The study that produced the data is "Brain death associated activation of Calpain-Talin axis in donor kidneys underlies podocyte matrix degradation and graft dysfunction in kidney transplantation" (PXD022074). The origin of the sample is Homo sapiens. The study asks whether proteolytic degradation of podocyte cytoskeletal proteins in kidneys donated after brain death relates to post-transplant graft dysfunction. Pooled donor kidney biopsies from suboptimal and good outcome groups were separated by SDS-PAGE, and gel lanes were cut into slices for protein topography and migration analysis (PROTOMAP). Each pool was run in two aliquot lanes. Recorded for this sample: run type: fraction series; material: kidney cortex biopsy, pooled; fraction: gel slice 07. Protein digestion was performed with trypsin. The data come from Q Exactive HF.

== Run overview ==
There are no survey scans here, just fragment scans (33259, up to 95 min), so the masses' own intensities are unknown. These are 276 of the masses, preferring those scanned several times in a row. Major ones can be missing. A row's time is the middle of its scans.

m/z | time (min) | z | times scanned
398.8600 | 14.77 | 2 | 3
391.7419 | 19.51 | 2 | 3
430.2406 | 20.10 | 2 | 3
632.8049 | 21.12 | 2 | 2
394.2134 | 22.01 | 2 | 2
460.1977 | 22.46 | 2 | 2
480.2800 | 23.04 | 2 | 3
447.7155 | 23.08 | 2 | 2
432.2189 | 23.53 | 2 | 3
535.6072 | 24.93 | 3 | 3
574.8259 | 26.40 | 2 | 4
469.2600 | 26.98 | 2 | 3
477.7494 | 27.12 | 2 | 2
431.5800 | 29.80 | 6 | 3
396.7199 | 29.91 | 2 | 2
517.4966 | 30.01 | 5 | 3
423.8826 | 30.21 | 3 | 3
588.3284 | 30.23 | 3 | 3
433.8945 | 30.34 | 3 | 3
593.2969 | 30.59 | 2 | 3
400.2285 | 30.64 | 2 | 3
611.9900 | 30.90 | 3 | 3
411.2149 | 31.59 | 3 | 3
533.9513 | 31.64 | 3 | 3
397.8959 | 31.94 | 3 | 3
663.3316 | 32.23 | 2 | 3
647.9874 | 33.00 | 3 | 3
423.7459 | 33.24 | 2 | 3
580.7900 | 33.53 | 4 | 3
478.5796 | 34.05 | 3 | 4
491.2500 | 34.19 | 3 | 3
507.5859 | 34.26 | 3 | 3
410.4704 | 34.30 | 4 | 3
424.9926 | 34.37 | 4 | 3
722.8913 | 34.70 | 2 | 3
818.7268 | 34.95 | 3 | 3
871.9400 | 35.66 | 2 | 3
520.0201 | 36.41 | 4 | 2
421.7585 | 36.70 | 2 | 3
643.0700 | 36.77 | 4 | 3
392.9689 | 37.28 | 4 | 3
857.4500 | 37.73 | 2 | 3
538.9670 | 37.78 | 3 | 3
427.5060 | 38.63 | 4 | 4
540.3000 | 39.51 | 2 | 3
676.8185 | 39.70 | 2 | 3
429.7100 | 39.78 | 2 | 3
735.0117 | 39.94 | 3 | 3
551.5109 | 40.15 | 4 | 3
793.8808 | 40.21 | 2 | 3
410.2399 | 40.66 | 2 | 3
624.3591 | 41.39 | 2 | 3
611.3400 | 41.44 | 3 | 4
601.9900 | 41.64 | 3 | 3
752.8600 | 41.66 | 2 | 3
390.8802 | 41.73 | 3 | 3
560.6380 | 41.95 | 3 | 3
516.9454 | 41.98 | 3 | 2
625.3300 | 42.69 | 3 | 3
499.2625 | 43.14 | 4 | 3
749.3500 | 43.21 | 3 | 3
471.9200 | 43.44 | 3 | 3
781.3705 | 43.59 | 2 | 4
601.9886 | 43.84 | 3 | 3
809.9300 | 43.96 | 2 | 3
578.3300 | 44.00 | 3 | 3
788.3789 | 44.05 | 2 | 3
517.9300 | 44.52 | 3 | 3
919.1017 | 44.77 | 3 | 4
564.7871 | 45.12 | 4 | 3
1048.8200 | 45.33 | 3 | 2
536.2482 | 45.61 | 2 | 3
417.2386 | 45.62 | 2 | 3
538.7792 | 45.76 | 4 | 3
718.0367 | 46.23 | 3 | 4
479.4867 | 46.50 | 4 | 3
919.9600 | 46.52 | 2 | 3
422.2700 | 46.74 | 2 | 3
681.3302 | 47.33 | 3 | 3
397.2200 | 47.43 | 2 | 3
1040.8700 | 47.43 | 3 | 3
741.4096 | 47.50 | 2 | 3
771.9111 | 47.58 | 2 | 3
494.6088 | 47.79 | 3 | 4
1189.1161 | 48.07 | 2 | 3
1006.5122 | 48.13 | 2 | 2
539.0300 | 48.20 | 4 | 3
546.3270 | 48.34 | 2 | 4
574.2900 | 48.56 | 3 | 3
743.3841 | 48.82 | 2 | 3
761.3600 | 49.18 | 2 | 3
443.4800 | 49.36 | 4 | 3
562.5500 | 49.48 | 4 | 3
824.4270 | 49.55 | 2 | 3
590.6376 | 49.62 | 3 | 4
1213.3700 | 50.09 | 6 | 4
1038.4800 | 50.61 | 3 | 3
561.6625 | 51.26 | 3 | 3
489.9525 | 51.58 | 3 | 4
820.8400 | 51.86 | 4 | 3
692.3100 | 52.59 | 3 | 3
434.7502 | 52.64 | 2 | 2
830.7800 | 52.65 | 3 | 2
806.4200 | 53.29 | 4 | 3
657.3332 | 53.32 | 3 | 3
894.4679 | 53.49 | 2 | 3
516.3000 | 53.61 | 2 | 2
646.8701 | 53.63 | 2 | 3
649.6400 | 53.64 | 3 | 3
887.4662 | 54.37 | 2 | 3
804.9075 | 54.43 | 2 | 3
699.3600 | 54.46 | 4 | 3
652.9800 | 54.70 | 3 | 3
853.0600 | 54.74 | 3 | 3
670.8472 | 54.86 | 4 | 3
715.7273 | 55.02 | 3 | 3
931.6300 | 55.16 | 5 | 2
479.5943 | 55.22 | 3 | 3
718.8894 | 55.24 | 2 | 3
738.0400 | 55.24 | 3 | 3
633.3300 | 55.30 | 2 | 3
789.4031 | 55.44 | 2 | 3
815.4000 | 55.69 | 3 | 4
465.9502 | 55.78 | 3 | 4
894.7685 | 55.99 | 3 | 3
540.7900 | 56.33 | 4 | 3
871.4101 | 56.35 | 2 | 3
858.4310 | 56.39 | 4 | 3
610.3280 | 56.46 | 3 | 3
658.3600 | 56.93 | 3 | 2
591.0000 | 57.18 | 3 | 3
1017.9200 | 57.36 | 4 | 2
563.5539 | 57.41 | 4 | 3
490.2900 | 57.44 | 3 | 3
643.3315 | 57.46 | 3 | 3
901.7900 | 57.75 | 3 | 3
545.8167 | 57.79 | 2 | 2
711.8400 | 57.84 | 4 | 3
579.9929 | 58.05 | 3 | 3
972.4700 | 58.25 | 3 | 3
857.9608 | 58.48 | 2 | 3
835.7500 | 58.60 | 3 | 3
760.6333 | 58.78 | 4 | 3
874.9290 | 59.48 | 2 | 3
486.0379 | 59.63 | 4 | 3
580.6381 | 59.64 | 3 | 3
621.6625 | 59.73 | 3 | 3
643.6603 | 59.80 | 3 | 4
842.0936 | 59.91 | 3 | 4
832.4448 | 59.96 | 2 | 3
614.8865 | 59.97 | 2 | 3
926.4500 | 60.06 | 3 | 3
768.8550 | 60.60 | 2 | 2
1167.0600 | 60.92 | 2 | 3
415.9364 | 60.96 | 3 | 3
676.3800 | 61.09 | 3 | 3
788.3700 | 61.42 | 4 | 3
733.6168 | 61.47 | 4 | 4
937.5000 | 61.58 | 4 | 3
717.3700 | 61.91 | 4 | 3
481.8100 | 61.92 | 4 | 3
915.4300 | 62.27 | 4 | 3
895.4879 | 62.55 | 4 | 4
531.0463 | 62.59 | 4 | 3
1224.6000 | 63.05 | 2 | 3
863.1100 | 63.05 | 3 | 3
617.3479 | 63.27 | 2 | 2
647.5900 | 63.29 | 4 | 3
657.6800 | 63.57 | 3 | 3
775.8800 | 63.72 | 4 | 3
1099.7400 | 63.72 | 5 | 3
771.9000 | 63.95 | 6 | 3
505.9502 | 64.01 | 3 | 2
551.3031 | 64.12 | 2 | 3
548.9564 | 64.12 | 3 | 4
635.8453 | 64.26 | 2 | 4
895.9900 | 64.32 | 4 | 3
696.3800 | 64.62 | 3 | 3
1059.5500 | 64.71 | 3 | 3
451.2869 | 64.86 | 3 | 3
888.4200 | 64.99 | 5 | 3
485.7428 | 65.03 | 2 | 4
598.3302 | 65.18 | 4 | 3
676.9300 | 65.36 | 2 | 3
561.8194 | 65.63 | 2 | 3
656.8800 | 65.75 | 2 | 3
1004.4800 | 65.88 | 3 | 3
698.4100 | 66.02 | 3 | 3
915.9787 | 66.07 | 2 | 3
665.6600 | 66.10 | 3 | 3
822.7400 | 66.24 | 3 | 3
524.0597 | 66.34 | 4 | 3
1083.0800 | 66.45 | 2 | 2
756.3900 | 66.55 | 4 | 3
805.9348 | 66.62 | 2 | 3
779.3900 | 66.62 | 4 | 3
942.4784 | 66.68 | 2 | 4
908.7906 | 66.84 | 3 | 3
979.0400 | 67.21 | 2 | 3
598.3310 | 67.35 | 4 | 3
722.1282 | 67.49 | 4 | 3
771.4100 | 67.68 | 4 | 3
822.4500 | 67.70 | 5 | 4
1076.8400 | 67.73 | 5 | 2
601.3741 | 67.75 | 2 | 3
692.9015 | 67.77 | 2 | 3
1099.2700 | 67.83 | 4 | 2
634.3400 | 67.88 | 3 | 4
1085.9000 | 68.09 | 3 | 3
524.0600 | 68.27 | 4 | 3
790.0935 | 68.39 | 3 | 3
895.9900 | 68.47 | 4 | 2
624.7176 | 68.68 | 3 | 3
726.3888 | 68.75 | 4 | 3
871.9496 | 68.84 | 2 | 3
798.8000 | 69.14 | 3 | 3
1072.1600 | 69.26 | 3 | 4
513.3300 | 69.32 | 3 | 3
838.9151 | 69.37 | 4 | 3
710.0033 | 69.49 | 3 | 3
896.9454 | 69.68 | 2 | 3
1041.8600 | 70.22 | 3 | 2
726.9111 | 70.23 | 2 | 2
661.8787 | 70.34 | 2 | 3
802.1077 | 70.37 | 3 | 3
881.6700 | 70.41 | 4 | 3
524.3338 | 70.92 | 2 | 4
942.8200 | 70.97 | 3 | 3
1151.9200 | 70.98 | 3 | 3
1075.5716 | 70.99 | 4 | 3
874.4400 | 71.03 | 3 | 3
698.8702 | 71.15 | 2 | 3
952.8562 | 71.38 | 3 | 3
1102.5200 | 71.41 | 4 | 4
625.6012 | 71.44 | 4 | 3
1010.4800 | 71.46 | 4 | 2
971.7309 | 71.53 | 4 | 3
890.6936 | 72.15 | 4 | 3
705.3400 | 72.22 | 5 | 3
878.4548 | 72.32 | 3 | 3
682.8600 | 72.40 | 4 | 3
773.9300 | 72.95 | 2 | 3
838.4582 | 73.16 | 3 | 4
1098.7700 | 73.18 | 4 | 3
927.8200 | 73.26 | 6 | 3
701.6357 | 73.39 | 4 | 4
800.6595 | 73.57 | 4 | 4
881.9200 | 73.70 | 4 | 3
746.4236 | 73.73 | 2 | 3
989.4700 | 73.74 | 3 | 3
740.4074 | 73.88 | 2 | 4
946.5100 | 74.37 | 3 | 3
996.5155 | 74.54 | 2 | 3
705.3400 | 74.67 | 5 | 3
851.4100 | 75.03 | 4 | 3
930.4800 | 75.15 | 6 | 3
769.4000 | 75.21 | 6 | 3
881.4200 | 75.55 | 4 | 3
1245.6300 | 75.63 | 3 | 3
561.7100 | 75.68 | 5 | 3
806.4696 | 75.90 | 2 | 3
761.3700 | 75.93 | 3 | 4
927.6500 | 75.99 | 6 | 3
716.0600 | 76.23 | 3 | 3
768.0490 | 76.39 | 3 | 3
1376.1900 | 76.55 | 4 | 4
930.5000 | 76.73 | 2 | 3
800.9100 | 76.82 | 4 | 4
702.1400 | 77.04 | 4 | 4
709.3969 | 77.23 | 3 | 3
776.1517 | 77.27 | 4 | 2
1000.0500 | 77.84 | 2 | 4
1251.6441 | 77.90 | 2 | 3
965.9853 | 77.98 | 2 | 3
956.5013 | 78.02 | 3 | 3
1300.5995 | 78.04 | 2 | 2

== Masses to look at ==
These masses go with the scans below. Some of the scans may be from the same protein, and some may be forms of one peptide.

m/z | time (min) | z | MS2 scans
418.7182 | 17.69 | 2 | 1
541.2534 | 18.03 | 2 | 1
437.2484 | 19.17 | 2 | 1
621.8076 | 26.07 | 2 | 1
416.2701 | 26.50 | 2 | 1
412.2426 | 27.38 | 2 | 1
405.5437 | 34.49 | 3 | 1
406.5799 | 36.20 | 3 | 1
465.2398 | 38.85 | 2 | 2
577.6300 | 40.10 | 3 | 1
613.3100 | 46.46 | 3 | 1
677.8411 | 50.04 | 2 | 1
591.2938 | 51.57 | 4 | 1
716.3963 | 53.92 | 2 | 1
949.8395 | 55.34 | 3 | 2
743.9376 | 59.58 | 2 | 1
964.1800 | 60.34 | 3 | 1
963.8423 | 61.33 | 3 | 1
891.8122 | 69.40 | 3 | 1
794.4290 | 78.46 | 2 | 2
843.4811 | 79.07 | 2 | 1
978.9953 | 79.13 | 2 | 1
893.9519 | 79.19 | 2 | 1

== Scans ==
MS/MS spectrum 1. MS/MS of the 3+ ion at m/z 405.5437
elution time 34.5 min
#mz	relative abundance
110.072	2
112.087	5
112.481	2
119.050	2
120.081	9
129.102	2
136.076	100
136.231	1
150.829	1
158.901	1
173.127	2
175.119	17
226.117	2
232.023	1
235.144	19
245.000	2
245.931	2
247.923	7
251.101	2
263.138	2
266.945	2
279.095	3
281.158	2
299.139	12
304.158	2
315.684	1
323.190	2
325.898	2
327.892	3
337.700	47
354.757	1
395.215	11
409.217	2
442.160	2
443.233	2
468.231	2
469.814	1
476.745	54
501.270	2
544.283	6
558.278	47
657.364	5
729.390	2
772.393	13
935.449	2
Top candidate: VYYDLTRER (very strong)
From: 2-oxoglutarate dehydrogenase complex component E1 (OGDH, Q02218)
Marked peaks: 136.076 = imm Y, 476.745 = y7^2+, 558.278 = y8^2+, 337.700 = y5^2+, 235.144 = a2, 175.119 = y1, 772.393 = y6-NH3, 395.215 = y6^2+, 544.283 = y4-NH3, 657.364 = y5-NH3, 112.087 = imm R-NH3, 279.095 = int(YD), 935.449 = y7-NH3, 251.101 = int(YD-CO), 442.160 = int(YYD), 263.138 = b2, 443.233 = y3-NH3, 304.158 = y2, 468.231 = y7-NH3^2+, 281.158 = y4^2+

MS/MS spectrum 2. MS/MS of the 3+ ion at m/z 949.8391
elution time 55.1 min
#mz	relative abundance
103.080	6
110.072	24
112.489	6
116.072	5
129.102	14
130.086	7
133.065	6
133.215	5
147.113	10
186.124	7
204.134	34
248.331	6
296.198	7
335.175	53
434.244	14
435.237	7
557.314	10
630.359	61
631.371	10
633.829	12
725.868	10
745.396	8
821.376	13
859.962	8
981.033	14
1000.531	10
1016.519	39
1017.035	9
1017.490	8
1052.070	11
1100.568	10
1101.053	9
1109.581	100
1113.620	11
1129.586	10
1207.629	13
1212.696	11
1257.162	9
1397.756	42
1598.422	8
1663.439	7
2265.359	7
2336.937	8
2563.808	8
Top candidate: VTDRNITLSLVANPSHLEAADPVVMGK (very strong)
From: 2-oxoglutarate dehydrogenase complex component E1 (OGDH, Q02218)
Marked peaks: 1109.581 = b21^2+, 630.359 = y6, 335.175 = y3, 1397.756 = b13, 1016.519 = y10, 204.134 = y2, 110.072 = imm H, 434.244 = y4, 981.033 = b18^2+, 129.102 = y1-H2O, 1207.629 = b23^2+, 633.829 = y12^2+, 1113.620 = b10, 1212.696 = b11, 1052.070 = b20^2+, 1129.586 = y11, 147.113 = y1, 725.868 = y14^2+, 1000.531 = b9, 1100.568 = b21-H2O^2+, 557.314 = b10^2+, 1101.053 = b21-NH3^2+, 1257.162 = b24^2+, 745.396 = y7, 859.962 = b16^2+, 296.198 = int(PVV), 130.086 = y1-NH3, 186.124 = y2-H2O, 435.237 = y9-H2O^2+

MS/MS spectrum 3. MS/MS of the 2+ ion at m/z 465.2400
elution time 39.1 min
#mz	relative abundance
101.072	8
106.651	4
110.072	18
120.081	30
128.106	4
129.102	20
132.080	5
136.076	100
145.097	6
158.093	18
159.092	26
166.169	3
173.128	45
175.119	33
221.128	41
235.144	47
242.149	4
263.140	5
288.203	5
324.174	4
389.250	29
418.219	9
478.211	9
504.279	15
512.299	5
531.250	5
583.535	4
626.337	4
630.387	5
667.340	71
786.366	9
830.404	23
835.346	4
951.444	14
Top candidate: VYYDLTR (very strong)
From: 2-oxoglutarate dehydrogenase complex component E1 (OGDH, Q02218)
Marked peaks: 136.076 = imm Y, 667.340 = y5, 235.144 = a2, 175.119 = y1, 389.250 = y3, 830.404 = y6, 158.093 = y1-NH3, 504.279 = y4, 263.140 = b2

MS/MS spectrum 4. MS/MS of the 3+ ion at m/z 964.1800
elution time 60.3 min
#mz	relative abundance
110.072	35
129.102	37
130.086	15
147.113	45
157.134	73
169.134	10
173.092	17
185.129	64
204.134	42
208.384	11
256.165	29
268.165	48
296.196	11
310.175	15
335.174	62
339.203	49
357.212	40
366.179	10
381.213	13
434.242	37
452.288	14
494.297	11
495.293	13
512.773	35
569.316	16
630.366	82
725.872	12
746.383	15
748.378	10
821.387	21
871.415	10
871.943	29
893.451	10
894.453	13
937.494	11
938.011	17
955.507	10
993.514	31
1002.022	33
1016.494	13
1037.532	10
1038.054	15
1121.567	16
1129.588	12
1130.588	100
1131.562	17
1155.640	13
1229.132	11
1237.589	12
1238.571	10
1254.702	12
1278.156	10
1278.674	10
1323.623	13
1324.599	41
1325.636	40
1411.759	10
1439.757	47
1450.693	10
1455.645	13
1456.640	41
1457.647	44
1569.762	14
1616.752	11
Top candidate: [+43.0058]-VTDRNITLSLVANPSHLEAADPVVMGK (very weak)
From: 2-oxoglutarate dehydrogenase complex component E1 (OGDH, Q02218), if the peptide is right
Marked peaks: 630.366 = y6, 335.174 = y3, 147.113 = y1, 204.134 = y2, 129.102 = y1-H2O, 434.242 = y4, 110.072 = imm H, 993.514 = b18-H2O^2+, 938.011 = b17^2+, 130.086 = y1-NH3, 1038.054 = b19^2+, 1016.494 = y10, 725.872 = y14^2+, 1129.588 = y11, 1229.132 = b23^2+, 296.196 = int(PVV), 1278.674 = b24^2+

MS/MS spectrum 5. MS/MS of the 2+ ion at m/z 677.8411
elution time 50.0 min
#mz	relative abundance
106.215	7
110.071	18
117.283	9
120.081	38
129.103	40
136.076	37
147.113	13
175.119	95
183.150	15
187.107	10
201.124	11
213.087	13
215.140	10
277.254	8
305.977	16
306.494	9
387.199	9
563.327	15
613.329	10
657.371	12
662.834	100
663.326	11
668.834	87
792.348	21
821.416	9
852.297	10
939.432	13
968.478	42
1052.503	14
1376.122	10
Top candidate: [+42.0106]-STRFEEFLQR (moderate)
From: 2-oxoglutarate dehydrogenase complex component E1 (OGDH, Q02218), if the peptide is right
Marked peaks: 175.119 = y1, 668.834 = p-H2O^2+, 968.478 = y7, 120.081 = imm F, 792.348 = b6, 563.327 = y4, 1052.503 = b8, 213.087 = b2-H2O, 939.432 = b7, 613.329 = y9^2+, 387.199 = b3, 821.416 = y6

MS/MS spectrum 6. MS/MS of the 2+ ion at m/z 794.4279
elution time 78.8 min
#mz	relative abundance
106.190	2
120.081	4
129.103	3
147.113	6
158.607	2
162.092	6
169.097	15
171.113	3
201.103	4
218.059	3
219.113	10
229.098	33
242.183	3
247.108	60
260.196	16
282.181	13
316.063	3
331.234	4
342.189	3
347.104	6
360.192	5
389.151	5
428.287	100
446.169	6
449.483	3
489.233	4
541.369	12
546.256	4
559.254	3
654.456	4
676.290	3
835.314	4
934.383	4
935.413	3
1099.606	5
Top candidate: [+42.0106]-FGLEGC[+57.0215]EVLIPALK (strong)
From: 2-oxoglutarate dehydrogenase complex component E1 (OGDH, Q02218)
Marked peaks: 428.287 = y4, 247.108 = b2, 229.098 = b2-H2O, 260.196 = y2, 169.097 = int(PA), 282.181 = int(IPA), 541.369 = y5, 219.113 = a2, 446.169 = int(GC[+57.0215]EV), 347.104 = int(EGC[+57.0215]), 147.113 = y1, 162.092 = a1, 1099.606 = y10, 389.151 = int(C[+57.0215]EV), 360.192 = b3, 654.456 = y6, 331.234 = y3, 546.256 = b5, 120.081 = imm F, 489.233 = b4, 129.103 = y1-H2O, 218.059 = int(GC[+57.0215]), 171.113 = int(GL)

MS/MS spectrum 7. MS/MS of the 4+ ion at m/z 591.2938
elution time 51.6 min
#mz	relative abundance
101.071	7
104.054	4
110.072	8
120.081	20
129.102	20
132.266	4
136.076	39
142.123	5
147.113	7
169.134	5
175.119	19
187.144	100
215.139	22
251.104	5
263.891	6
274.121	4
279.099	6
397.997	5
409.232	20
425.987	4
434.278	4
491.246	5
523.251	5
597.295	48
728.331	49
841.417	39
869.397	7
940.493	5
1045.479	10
Top candidate: TIIDKSSENGVDYVIMGMPHR (strong)
From: 2-oxoglutarate dehydrogenase complex component E1 (OGDH, Q02218)
Marked peaks: 187.144 = a2, 728.331 = y6, 597.295 = y5, 841.417 = y7, 136.076 = imm Y, 215.139 = b2, 409.232 = y3, 175.119 = y1, 110.072 = imm H, 279.099 = int(DY), 940.493 = y8, 251.104 = int(DY-CO), 104.054 = imm M

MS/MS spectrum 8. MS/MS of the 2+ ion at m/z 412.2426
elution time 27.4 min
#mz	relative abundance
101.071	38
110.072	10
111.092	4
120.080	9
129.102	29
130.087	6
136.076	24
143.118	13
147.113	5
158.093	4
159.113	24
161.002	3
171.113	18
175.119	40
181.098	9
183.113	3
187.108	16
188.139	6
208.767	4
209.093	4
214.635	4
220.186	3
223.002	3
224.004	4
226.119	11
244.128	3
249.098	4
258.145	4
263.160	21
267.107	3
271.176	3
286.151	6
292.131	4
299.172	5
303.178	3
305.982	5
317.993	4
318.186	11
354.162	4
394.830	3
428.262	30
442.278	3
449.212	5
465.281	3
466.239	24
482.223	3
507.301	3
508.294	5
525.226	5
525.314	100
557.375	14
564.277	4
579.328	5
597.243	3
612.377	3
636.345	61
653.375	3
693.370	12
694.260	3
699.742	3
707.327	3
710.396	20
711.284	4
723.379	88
Top candidate: LGQPPGVR (very strong)
From: Serine/threonine-protein phosphatase 6 regulatory subunit 1 (PPP6R1, Q9UPN7)
Marked peaks: 525.314 = y5, 636.345 = y6-NH3, 175.119 = y1, 101.071 = imm Q, 428.262 = y4, 263.160 = y5^2+, 710.396 = y7, 171.113 = b2, 143.118 = a2, 693.370 = y7-NH3, 226.119 = int(QP), 299.172 = b3, 158.093 = y1-NH3, 214.635 = y4^2+, 271.176 = a3, 653.375 = y6

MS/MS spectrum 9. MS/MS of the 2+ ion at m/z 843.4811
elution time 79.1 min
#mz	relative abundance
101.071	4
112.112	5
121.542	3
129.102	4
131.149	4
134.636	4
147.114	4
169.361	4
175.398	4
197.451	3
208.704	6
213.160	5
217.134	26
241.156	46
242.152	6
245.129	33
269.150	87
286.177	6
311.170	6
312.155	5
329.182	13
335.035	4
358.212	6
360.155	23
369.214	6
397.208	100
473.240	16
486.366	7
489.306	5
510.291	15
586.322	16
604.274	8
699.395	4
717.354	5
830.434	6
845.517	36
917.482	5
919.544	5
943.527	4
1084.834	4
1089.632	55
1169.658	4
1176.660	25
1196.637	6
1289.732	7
Top candidate: [+26.0157]-IEQLSPFPFDLLLK (strong)
From: 2-oxoglutarate dehydrogenase complex component E1 (OGDH, Q02218)
Marked peaks: 397.208 = b3, 269.150 = b2, 1089.632 = y9, 241.156 = a2, 845.517 = y7, 245.129 = int(PF), 217.134 = int(PF-CO), 1176.660 = y10, 360.155 = int(PFD), 473.240 = int(PFDL), 586.322 = int(PFDLL), 510.291 = b4, 329.182 = int(QLS), 604.274 = int(PFPFD), 486.366 = y4, 242.152 = int(QL), 311.170 = int(QLS-H2O), 369.214 = a3, 112.112 = a1, 101.071 = imm Q, 147.114 = y1, 129.102 = y1-H2O

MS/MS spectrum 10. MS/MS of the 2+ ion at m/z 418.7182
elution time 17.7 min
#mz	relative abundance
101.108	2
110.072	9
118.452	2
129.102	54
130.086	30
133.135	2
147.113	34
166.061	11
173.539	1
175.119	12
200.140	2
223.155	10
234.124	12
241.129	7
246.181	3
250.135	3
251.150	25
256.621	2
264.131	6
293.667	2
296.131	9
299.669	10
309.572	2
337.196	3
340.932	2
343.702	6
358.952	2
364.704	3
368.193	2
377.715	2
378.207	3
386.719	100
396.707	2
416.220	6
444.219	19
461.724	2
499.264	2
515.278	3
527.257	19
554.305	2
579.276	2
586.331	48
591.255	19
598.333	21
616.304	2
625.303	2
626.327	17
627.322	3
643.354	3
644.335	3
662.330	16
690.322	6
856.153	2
Top candidate: TRGEM[+15.9949]VK (very strong)
From: 2-oxoglutarate dehydrogenase complex component E1 (OGDH, Q02218)
Marked peaks: 386.719 = p-CH4SO^2+, 129.102 = y1-H2O, 147.113 = y1, 130.086 = y1-NH3, 591.255 = b5, 527.257 = b5-CH4SO, 444.219 = b4, 626.327 = b6-CH4SO, 662.330 = a6, 296.131 = b5^2+, 241.129 = b2-NH3, 690.322 = b6, 246.181 = y2, 515.278 = y5-CH4SO, 579.276 = y5, 368.193 = y6^2+, 101.108 = imm K

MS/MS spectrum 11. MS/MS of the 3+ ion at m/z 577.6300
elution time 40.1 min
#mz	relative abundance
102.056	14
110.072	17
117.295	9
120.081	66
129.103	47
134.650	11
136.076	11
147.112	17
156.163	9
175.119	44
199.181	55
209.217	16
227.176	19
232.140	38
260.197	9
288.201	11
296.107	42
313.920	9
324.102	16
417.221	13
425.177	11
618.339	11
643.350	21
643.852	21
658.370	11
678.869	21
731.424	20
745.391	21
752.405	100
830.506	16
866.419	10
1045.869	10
Top candidate: no reliable match

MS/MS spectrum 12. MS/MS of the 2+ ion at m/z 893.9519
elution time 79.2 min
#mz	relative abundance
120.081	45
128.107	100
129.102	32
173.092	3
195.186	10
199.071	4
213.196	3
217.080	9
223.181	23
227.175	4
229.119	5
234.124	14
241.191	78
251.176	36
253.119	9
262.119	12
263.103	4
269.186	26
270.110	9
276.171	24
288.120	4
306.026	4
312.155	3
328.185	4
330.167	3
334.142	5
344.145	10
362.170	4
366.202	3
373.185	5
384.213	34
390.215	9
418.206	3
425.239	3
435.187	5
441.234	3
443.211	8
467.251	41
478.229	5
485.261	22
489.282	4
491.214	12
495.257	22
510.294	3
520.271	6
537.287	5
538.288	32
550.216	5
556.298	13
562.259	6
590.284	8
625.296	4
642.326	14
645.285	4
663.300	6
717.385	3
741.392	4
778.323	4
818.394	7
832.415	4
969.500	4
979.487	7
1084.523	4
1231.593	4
Top candidate: [+42.0106]-LLDTAFDLDVFKNFS (strong)
From: 2-oxoglutarate dehydrogenase complex component E1 (OGDH, Q02218)
Marked peaks: 128.107 = a1, 241.191 = a2, 120.081 = imm F, 467.251 = b4-H2O, 251.176 = b2-H2O, 384.213 = b3, 538.288 = b5-H2O, 269.186 = b2, 276.171 = int(FK), 495.257 = y4, 485.261 = b4, 642.326 = y5, 234.124 = int(NF-CO), 556.298 = b5, 262.119 = int(NF), 491.214 = int(FDLD), 344.145 = int(DLD), 253.119 = y2, 217.080 = int(DT), 270.110 = int(DTA-H2O), 390.215 = int(FKN), 443.211 = int(DLDV), 818.394 = b7, 435.187 = int(DTAF), 229.119 = int(LD), 334.142 = int(AFD), 478.229 = y4-NH3, 199.071 = int(DT-H2O), 625.296 = y5-NH3, 263.103 = int(FD), 741.392 = y6, 1231.593 = y10, 362.170 = int(DVF), 288.120 = int(DTA), 489.282 = int(VFKN), 328.185 = int(LDV), 832.415 = b14-H2O^2+, 1084.523 = y9, 969.500 = y8, 366.202 = b3-H2O, 312.155 = int(LDT-H2O), 330.167 = int(LDT), 173.092 = int(TA)

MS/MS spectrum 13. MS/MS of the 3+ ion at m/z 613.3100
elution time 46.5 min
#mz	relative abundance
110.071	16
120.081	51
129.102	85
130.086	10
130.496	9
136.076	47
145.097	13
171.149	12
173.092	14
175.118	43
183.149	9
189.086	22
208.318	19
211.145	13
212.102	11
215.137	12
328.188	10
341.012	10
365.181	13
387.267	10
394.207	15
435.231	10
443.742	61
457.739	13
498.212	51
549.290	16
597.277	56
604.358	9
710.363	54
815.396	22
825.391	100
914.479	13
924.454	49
Top candidate: STFHKDVVVDLVC[+57.0215]YR (strong)
From: 2-oxoglutarate dehydrogenase complex component E1 (OGDH, Q02218)
Marked peaks: 825.391 = y6, 597.277 = y4, 710.363 = y5, 498.212 = y3, 120.081 = imm F, 924.454 = y7, 136.076 = imm Y, 175.118 = y1, 815.396 = b7, 189.086 = b2, 110.071 = imm H, 457.739 = b8^2+, 328.188 = int(VDL)

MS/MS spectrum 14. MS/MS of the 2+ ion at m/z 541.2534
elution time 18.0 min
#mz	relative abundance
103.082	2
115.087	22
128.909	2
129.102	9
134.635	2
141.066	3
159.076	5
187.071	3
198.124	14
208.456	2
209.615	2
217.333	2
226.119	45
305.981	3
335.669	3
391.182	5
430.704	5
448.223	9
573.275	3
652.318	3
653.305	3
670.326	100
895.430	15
Top candidate: GEPQPSSHSR (strong)
From: Mechanosensitive cation channel TMEM63A (TMEM63A, O94886)
Marked peaks: 670.326 = y6, 226.119 = int(PQ), 895.430 = y8, 198.124 = int(PQ-CO), 448.223 = y8^2+, 159.076 = a2, 391.182 = y7-NH3^2+, 187.071 = b2, 573.275 = y5, 653.305 = y6-NH3, 335.669 = y6^2+, 652.318 = y6-H2O

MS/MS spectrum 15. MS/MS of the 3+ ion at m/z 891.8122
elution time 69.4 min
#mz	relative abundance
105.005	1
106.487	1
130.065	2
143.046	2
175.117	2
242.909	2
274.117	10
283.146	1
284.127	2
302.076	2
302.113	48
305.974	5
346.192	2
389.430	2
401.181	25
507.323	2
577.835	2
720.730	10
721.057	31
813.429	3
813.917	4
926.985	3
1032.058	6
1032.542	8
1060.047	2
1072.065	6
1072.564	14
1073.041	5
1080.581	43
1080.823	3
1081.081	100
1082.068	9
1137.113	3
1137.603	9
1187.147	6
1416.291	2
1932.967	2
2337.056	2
Top candidate: DWVIPPINLPENSRGPFPQELVR (strong)
From: Cadherin-2 (CDH2, P19022)
Marked peaks: 1081.081 = y19^2+ isotope, 302.113 = b2, 1080.581 = y19^2+, 401.181 = b3, 1072.564 = y19-NH3^2+ isotope, 274.117 = a2, 1072.065 = y19-NH3^2+, 1032.058 = y18^2+, 1137.113 = y20^2+, 813.429 = y14^2+, 926.985 = y16^2+, 1932.967 = b17, 175.117 = y1

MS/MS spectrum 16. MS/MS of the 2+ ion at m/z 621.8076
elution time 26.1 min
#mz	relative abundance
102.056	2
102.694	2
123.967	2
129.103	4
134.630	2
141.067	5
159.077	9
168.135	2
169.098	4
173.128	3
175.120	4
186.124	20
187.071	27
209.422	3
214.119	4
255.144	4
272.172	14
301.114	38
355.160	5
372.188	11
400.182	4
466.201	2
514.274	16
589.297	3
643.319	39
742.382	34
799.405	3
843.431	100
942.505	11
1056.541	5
Top candidate: GENVTVENQPR (very strong)
From: Exocyst complex component 4 (EXOC4, Q96A65)
Marked peaks: 843.431 = y7, 643.319 = y5, 301.114 = b3, 742.382 = y6, 187.071 = b2, 186.124 = int(NV-CO), 514.274 = y4, 272.172 = y2, 942.505 = y8, 372.188 = a4, 159.077 = a2, 1056.541 = y9, 175.120 = y1, 400.182 = b4, 255.144 = y2-NH3, 214.119 = int(NV), 102.056 = imm E

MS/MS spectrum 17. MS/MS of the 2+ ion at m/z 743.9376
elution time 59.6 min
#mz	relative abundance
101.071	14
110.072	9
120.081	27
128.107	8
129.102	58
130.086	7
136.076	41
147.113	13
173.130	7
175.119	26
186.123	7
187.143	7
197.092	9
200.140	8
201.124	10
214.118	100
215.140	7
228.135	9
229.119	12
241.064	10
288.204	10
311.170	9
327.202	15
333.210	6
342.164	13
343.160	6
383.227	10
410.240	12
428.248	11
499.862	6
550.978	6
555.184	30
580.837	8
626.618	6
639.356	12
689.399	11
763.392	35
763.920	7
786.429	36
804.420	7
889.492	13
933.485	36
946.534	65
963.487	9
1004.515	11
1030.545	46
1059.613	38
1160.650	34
Top candidate: VNLTLGSIWDKIK (very strong)
From: Isoform 2 of Neutral alpha-glucosidase AB (GANAB, Q14697-2)
Marked peaks: 214.118 = b2, 946.534 = y8, 129.102 = y1-H2O, 1059.613 = y9, 327.202 = b3, 147.113 = y1, 410.240 = b4-H2O, 689.399 = y5, 428.248 = b4, 197.092 = b2-NH3, 580.837 = y10^2+, 186.123 = a2, 130.086 = y1-NH3

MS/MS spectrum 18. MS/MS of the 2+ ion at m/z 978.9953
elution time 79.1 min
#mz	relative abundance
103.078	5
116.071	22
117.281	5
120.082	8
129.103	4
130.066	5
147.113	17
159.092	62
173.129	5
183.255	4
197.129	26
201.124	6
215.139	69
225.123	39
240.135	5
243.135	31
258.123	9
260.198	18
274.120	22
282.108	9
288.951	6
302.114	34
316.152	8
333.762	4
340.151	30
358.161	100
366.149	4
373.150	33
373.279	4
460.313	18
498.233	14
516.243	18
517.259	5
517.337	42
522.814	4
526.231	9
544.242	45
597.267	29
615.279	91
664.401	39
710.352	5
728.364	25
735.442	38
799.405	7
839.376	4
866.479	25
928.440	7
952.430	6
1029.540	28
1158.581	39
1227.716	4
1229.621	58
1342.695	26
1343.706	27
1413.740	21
Top candidate: [+42.0106]-TVDWALAEYMAFGSLLK (moderate)
From: 2-oxoglutarate dehydrogenase complex component E1 (OGDH, Q02218) (or a close relative), if the peptide is right
Marked peaks: 358.161 = b3, 615.279 = b5, 215.139 = a2, 159.092 = imm W, 1229.621 = y11, 544.242 = b4, 517.337 = y5, 225.123 = b2-H2O, 664.401 = y6, 1158.581 = y10, 735.442 = y7, 302.114 = int(DW), 373.150 = int(DWA), 243.135 = b2, 340.151 = b3-H2O, 597.267 = b5-H2O, 1029.540 = y9, 1343.706 = y12 isotope, 1342.695 = y12, 866.479 = y8, 728.364 = b6, 274.120 = int(DW-CO), 116.071 = a1, 1413.740 = y13, 260.198 = y2, 460.313 = y4, 516.243 = a4, 147.113 = y1, 258.123 = int(WA), 526.231 = b4-H2O, 120.082 = imm F, 799.405 = b7, 928.440 = b8, 201.124 = int(SL), 710.352 = b6-H2O, 173.129 = int(SL-CO), 129.103 = y1-H2O, 366.149 = int(YMA), 373.279 = y3

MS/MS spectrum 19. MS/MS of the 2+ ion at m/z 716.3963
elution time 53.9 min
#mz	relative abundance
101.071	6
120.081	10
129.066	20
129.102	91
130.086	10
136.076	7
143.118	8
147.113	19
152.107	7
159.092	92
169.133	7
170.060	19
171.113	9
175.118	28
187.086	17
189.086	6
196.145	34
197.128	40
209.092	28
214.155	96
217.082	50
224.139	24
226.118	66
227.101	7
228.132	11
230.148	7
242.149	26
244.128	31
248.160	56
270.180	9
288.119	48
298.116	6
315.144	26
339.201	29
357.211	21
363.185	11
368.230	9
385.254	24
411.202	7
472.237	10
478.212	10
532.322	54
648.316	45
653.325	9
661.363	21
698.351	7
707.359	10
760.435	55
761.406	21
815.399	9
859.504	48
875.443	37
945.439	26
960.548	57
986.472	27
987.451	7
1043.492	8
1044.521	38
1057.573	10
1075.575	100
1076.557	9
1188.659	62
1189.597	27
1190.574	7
Top candidate: DKLDTVVEFPIR (very strong)
From: Ubiquitin carboxyl-terminal hydrolase 4 (USP4, Q13107)
Marked peaks: 1075.575 = y9, 226.118 = b2-H2O, 1188.659 = y10, 960.548 = y8, 760.435 = y6, 532.322 = y4, 859.504 = y7, 244.128 = b2, 339.201 = b3-H2O, 175.118 = y1, 385.254 = y3, 357.211 = b3, 661.363 = y5, 120.081 = imm F, 472.237 = b4, 1057.573 = y9-H2O, 368.230 = y3-NH3, 227.101 = b2-NH3
Probable second peptide in the scan: QIWQNLGLDDTK/2 at m/z 715.87, with 147.113 = y1, 242.149 = b2, 248.160 = y2, 363.185 = y3, 478.212 = y4, 648.316 = y6, 875.443 = y8

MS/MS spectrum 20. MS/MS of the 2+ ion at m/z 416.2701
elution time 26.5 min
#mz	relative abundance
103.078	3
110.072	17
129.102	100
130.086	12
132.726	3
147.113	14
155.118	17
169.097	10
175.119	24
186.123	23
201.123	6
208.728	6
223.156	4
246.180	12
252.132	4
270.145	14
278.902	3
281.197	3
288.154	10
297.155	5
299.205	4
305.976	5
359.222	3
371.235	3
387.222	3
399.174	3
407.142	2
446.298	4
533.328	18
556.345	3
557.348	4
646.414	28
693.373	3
Top candidate: GKISSLVK (very strong)
From: Exocyst complex component 4 (EXOC4, Q96A65)
Marked peaks: 129.102 = y1-H2O, 646.414 = y6, 186.123 = b2, 533.328 = y5, 147.113 = y1, 270.145 = int(ISS-H2O), 130.086 = y1-NH3, 246.180 = y2, 169.097 = b2-NH3, 288.154 = int(ISS), 446.298 = y4, 299.205 = b3, 387.222 = int(SSLV), 281.197 = b3-H2O

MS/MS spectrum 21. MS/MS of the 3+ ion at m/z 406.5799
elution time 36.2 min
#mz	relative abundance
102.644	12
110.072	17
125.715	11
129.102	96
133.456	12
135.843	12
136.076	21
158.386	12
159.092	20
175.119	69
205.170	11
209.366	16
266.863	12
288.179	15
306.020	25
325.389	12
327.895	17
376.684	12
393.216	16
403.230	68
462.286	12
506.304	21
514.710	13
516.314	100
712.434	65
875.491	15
Top candidate: ITKYPVLVER (very strong)
From: Rho guanine nucleotide exchange factor 18 (ARHGEF18, Q6ZSZ5) (or a close relative)
Marked peaks: 516.314 = y4, 175.119 = y1, 403.230 = y3, 712.434 = y6, 136.076 = imm Y, 393.216 = int(TKY), 875.491 = y7

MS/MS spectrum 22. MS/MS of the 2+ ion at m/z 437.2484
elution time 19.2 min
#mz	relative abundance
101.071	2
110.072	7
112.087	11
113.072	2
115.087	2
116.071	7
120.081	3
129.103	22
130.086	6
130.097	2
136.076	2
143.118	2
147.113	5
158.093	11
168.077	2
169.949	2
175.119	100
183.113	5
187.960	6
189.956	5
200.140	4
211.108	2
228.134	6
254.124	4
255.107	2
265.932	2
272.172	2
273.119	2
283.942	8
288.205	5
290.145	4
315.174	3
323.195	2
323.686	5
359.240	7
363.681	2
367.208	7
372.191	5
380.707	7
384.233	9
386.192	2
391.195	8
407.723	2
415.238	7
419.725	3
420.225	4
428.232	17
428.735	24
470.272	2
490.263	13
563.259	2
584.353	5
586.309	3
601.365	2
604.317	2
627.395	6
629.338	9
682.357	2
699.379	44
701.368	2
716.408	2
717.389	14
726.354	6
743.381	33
Top candidate: INRVTDR (very strong)
From: 2-oxoglutarate dehydrogenase complex component E1 (OGDH, Q02218)
Marked peaks: 175.119 = y1, 699.379 = b6, 743.381 = y6-NH3, 428.735 = p-NH3^2+, 490.263 = y4, 112.087 = imm R-NH3, 158.093 = y1-NH3, 629.338 = y5-NH3, 384.233 = b3, 391.195 = y3, 367.208 = b3-NH3, 380.707 = y6^2+, 228.134 = b2, 584.353 = b5, 323.686 = y5^2+, 372.191 = y6-NH3^2+, 200.140 = a2, 290.145 = y2, 315.174 = y5-NH3^2+, 682.357 = b6-NH3, 211.108 = b2-NH3, 273.119 = y2-NH3

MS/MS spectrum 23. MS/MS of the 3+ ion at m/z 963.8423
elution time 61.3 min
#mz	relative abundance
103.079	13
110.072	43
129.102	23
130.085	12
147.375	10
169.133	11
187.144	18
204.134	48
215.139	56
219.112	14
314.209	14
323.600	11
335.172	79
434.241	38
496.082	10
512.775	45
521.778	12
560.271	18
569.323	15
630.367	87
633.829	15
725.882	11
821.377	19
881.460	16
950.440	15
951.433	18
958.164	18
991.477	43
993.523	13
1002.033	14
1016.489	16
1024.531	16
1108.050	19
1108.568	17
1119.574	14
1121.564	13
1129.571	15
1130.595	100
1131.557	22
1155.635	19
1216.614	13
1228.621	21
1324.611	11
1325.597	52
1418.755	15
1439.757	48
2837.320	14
Top candidate: none found

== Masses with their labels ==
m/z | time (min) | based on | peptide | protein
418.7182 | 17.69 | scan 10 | TRGEM[+15.9949]VK | OGDH
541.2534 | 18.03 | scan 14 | GEPQPSSHSR | TMEM63A
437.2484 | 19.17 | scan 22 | INRVTDR | OGDH
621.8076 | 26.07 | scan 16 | GENVTVENQPR | EXOC4
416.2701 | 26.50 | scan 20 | GKISSLVK | EXOC4
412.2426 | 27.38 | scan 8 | LGQPPGVR | PPP6R1
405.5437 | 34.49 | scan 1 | VYYDLTRER | OGDH
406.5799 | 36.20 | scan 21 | ITKYPVLVER | ARHGEF18 (or a close relative)
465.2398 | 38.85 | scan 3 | VYYDLTR | OGDH
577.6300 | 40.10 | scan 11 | no label | -
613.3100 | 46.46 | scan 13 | STFHKDVVVDLVC[+57.0215]YR | OGDH
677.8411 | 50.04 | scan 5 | [+42.0106]-STRFEEFLQR (uncertain) | OGDH, if the peptide is right
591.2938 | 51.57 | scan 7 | TIIDKSSENGVDYVIMGMPHR | OGDH
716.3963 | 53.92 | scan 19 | DKLDTVVEFPIR | USP4
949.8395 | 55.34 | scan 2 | VTDRNITLSLVANPSHLEAADPVVMGK | OGDH
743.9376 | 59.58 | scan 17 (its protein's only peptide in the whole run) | VNLTLGSIWDKIK | GANAB (rests on one peptide)
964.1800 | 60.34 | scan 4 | [+43.0058]-VTDRNITLSLVANPSHLEAADPVVMGK (only a guess) | OGDH, if the peptide is right
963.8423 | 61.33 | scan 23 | no label | -
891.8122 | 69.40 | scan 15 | DWVIPPINLPENSRGPFPQELVR | CDH2
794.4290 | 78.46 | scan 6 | [+42.0106]-FGLEGC[+57.0215]EVLIPALK | OGDH
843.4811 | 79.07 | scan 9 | [+26.0157]-IEQLSPFPFDLLLK | OGDH
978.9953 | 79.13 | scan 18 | [+42.0106]-TVDWALAEYMAFGSLLK (uncertain) | OGDH (or a close relative), if the peptide is right
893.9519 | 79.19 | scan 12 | [+42.0106]-LLDTAFDLDVFKNFS | OGDH

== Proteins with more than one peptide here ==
- Scans 1, 2, 3, 6, 7, 9, 10, 12, 13 and 22: 10 peptides of 2-oxoglutarate dehydrogenase complex component E1 (OGDH, Q02218). These scans cover residues 278-312, 358-387, 495-509, 641-647, 908-916, 930-943 and 1009-1023 of its 1023 residues. Scans 4, 5 and 18 may belong here too.
- Scans 16 and 20: 2 peptides of Exocyst complex component 4 (EXOC4, Q96A65). These scans cover residues 216-223 and 326-336 of its 974 residues.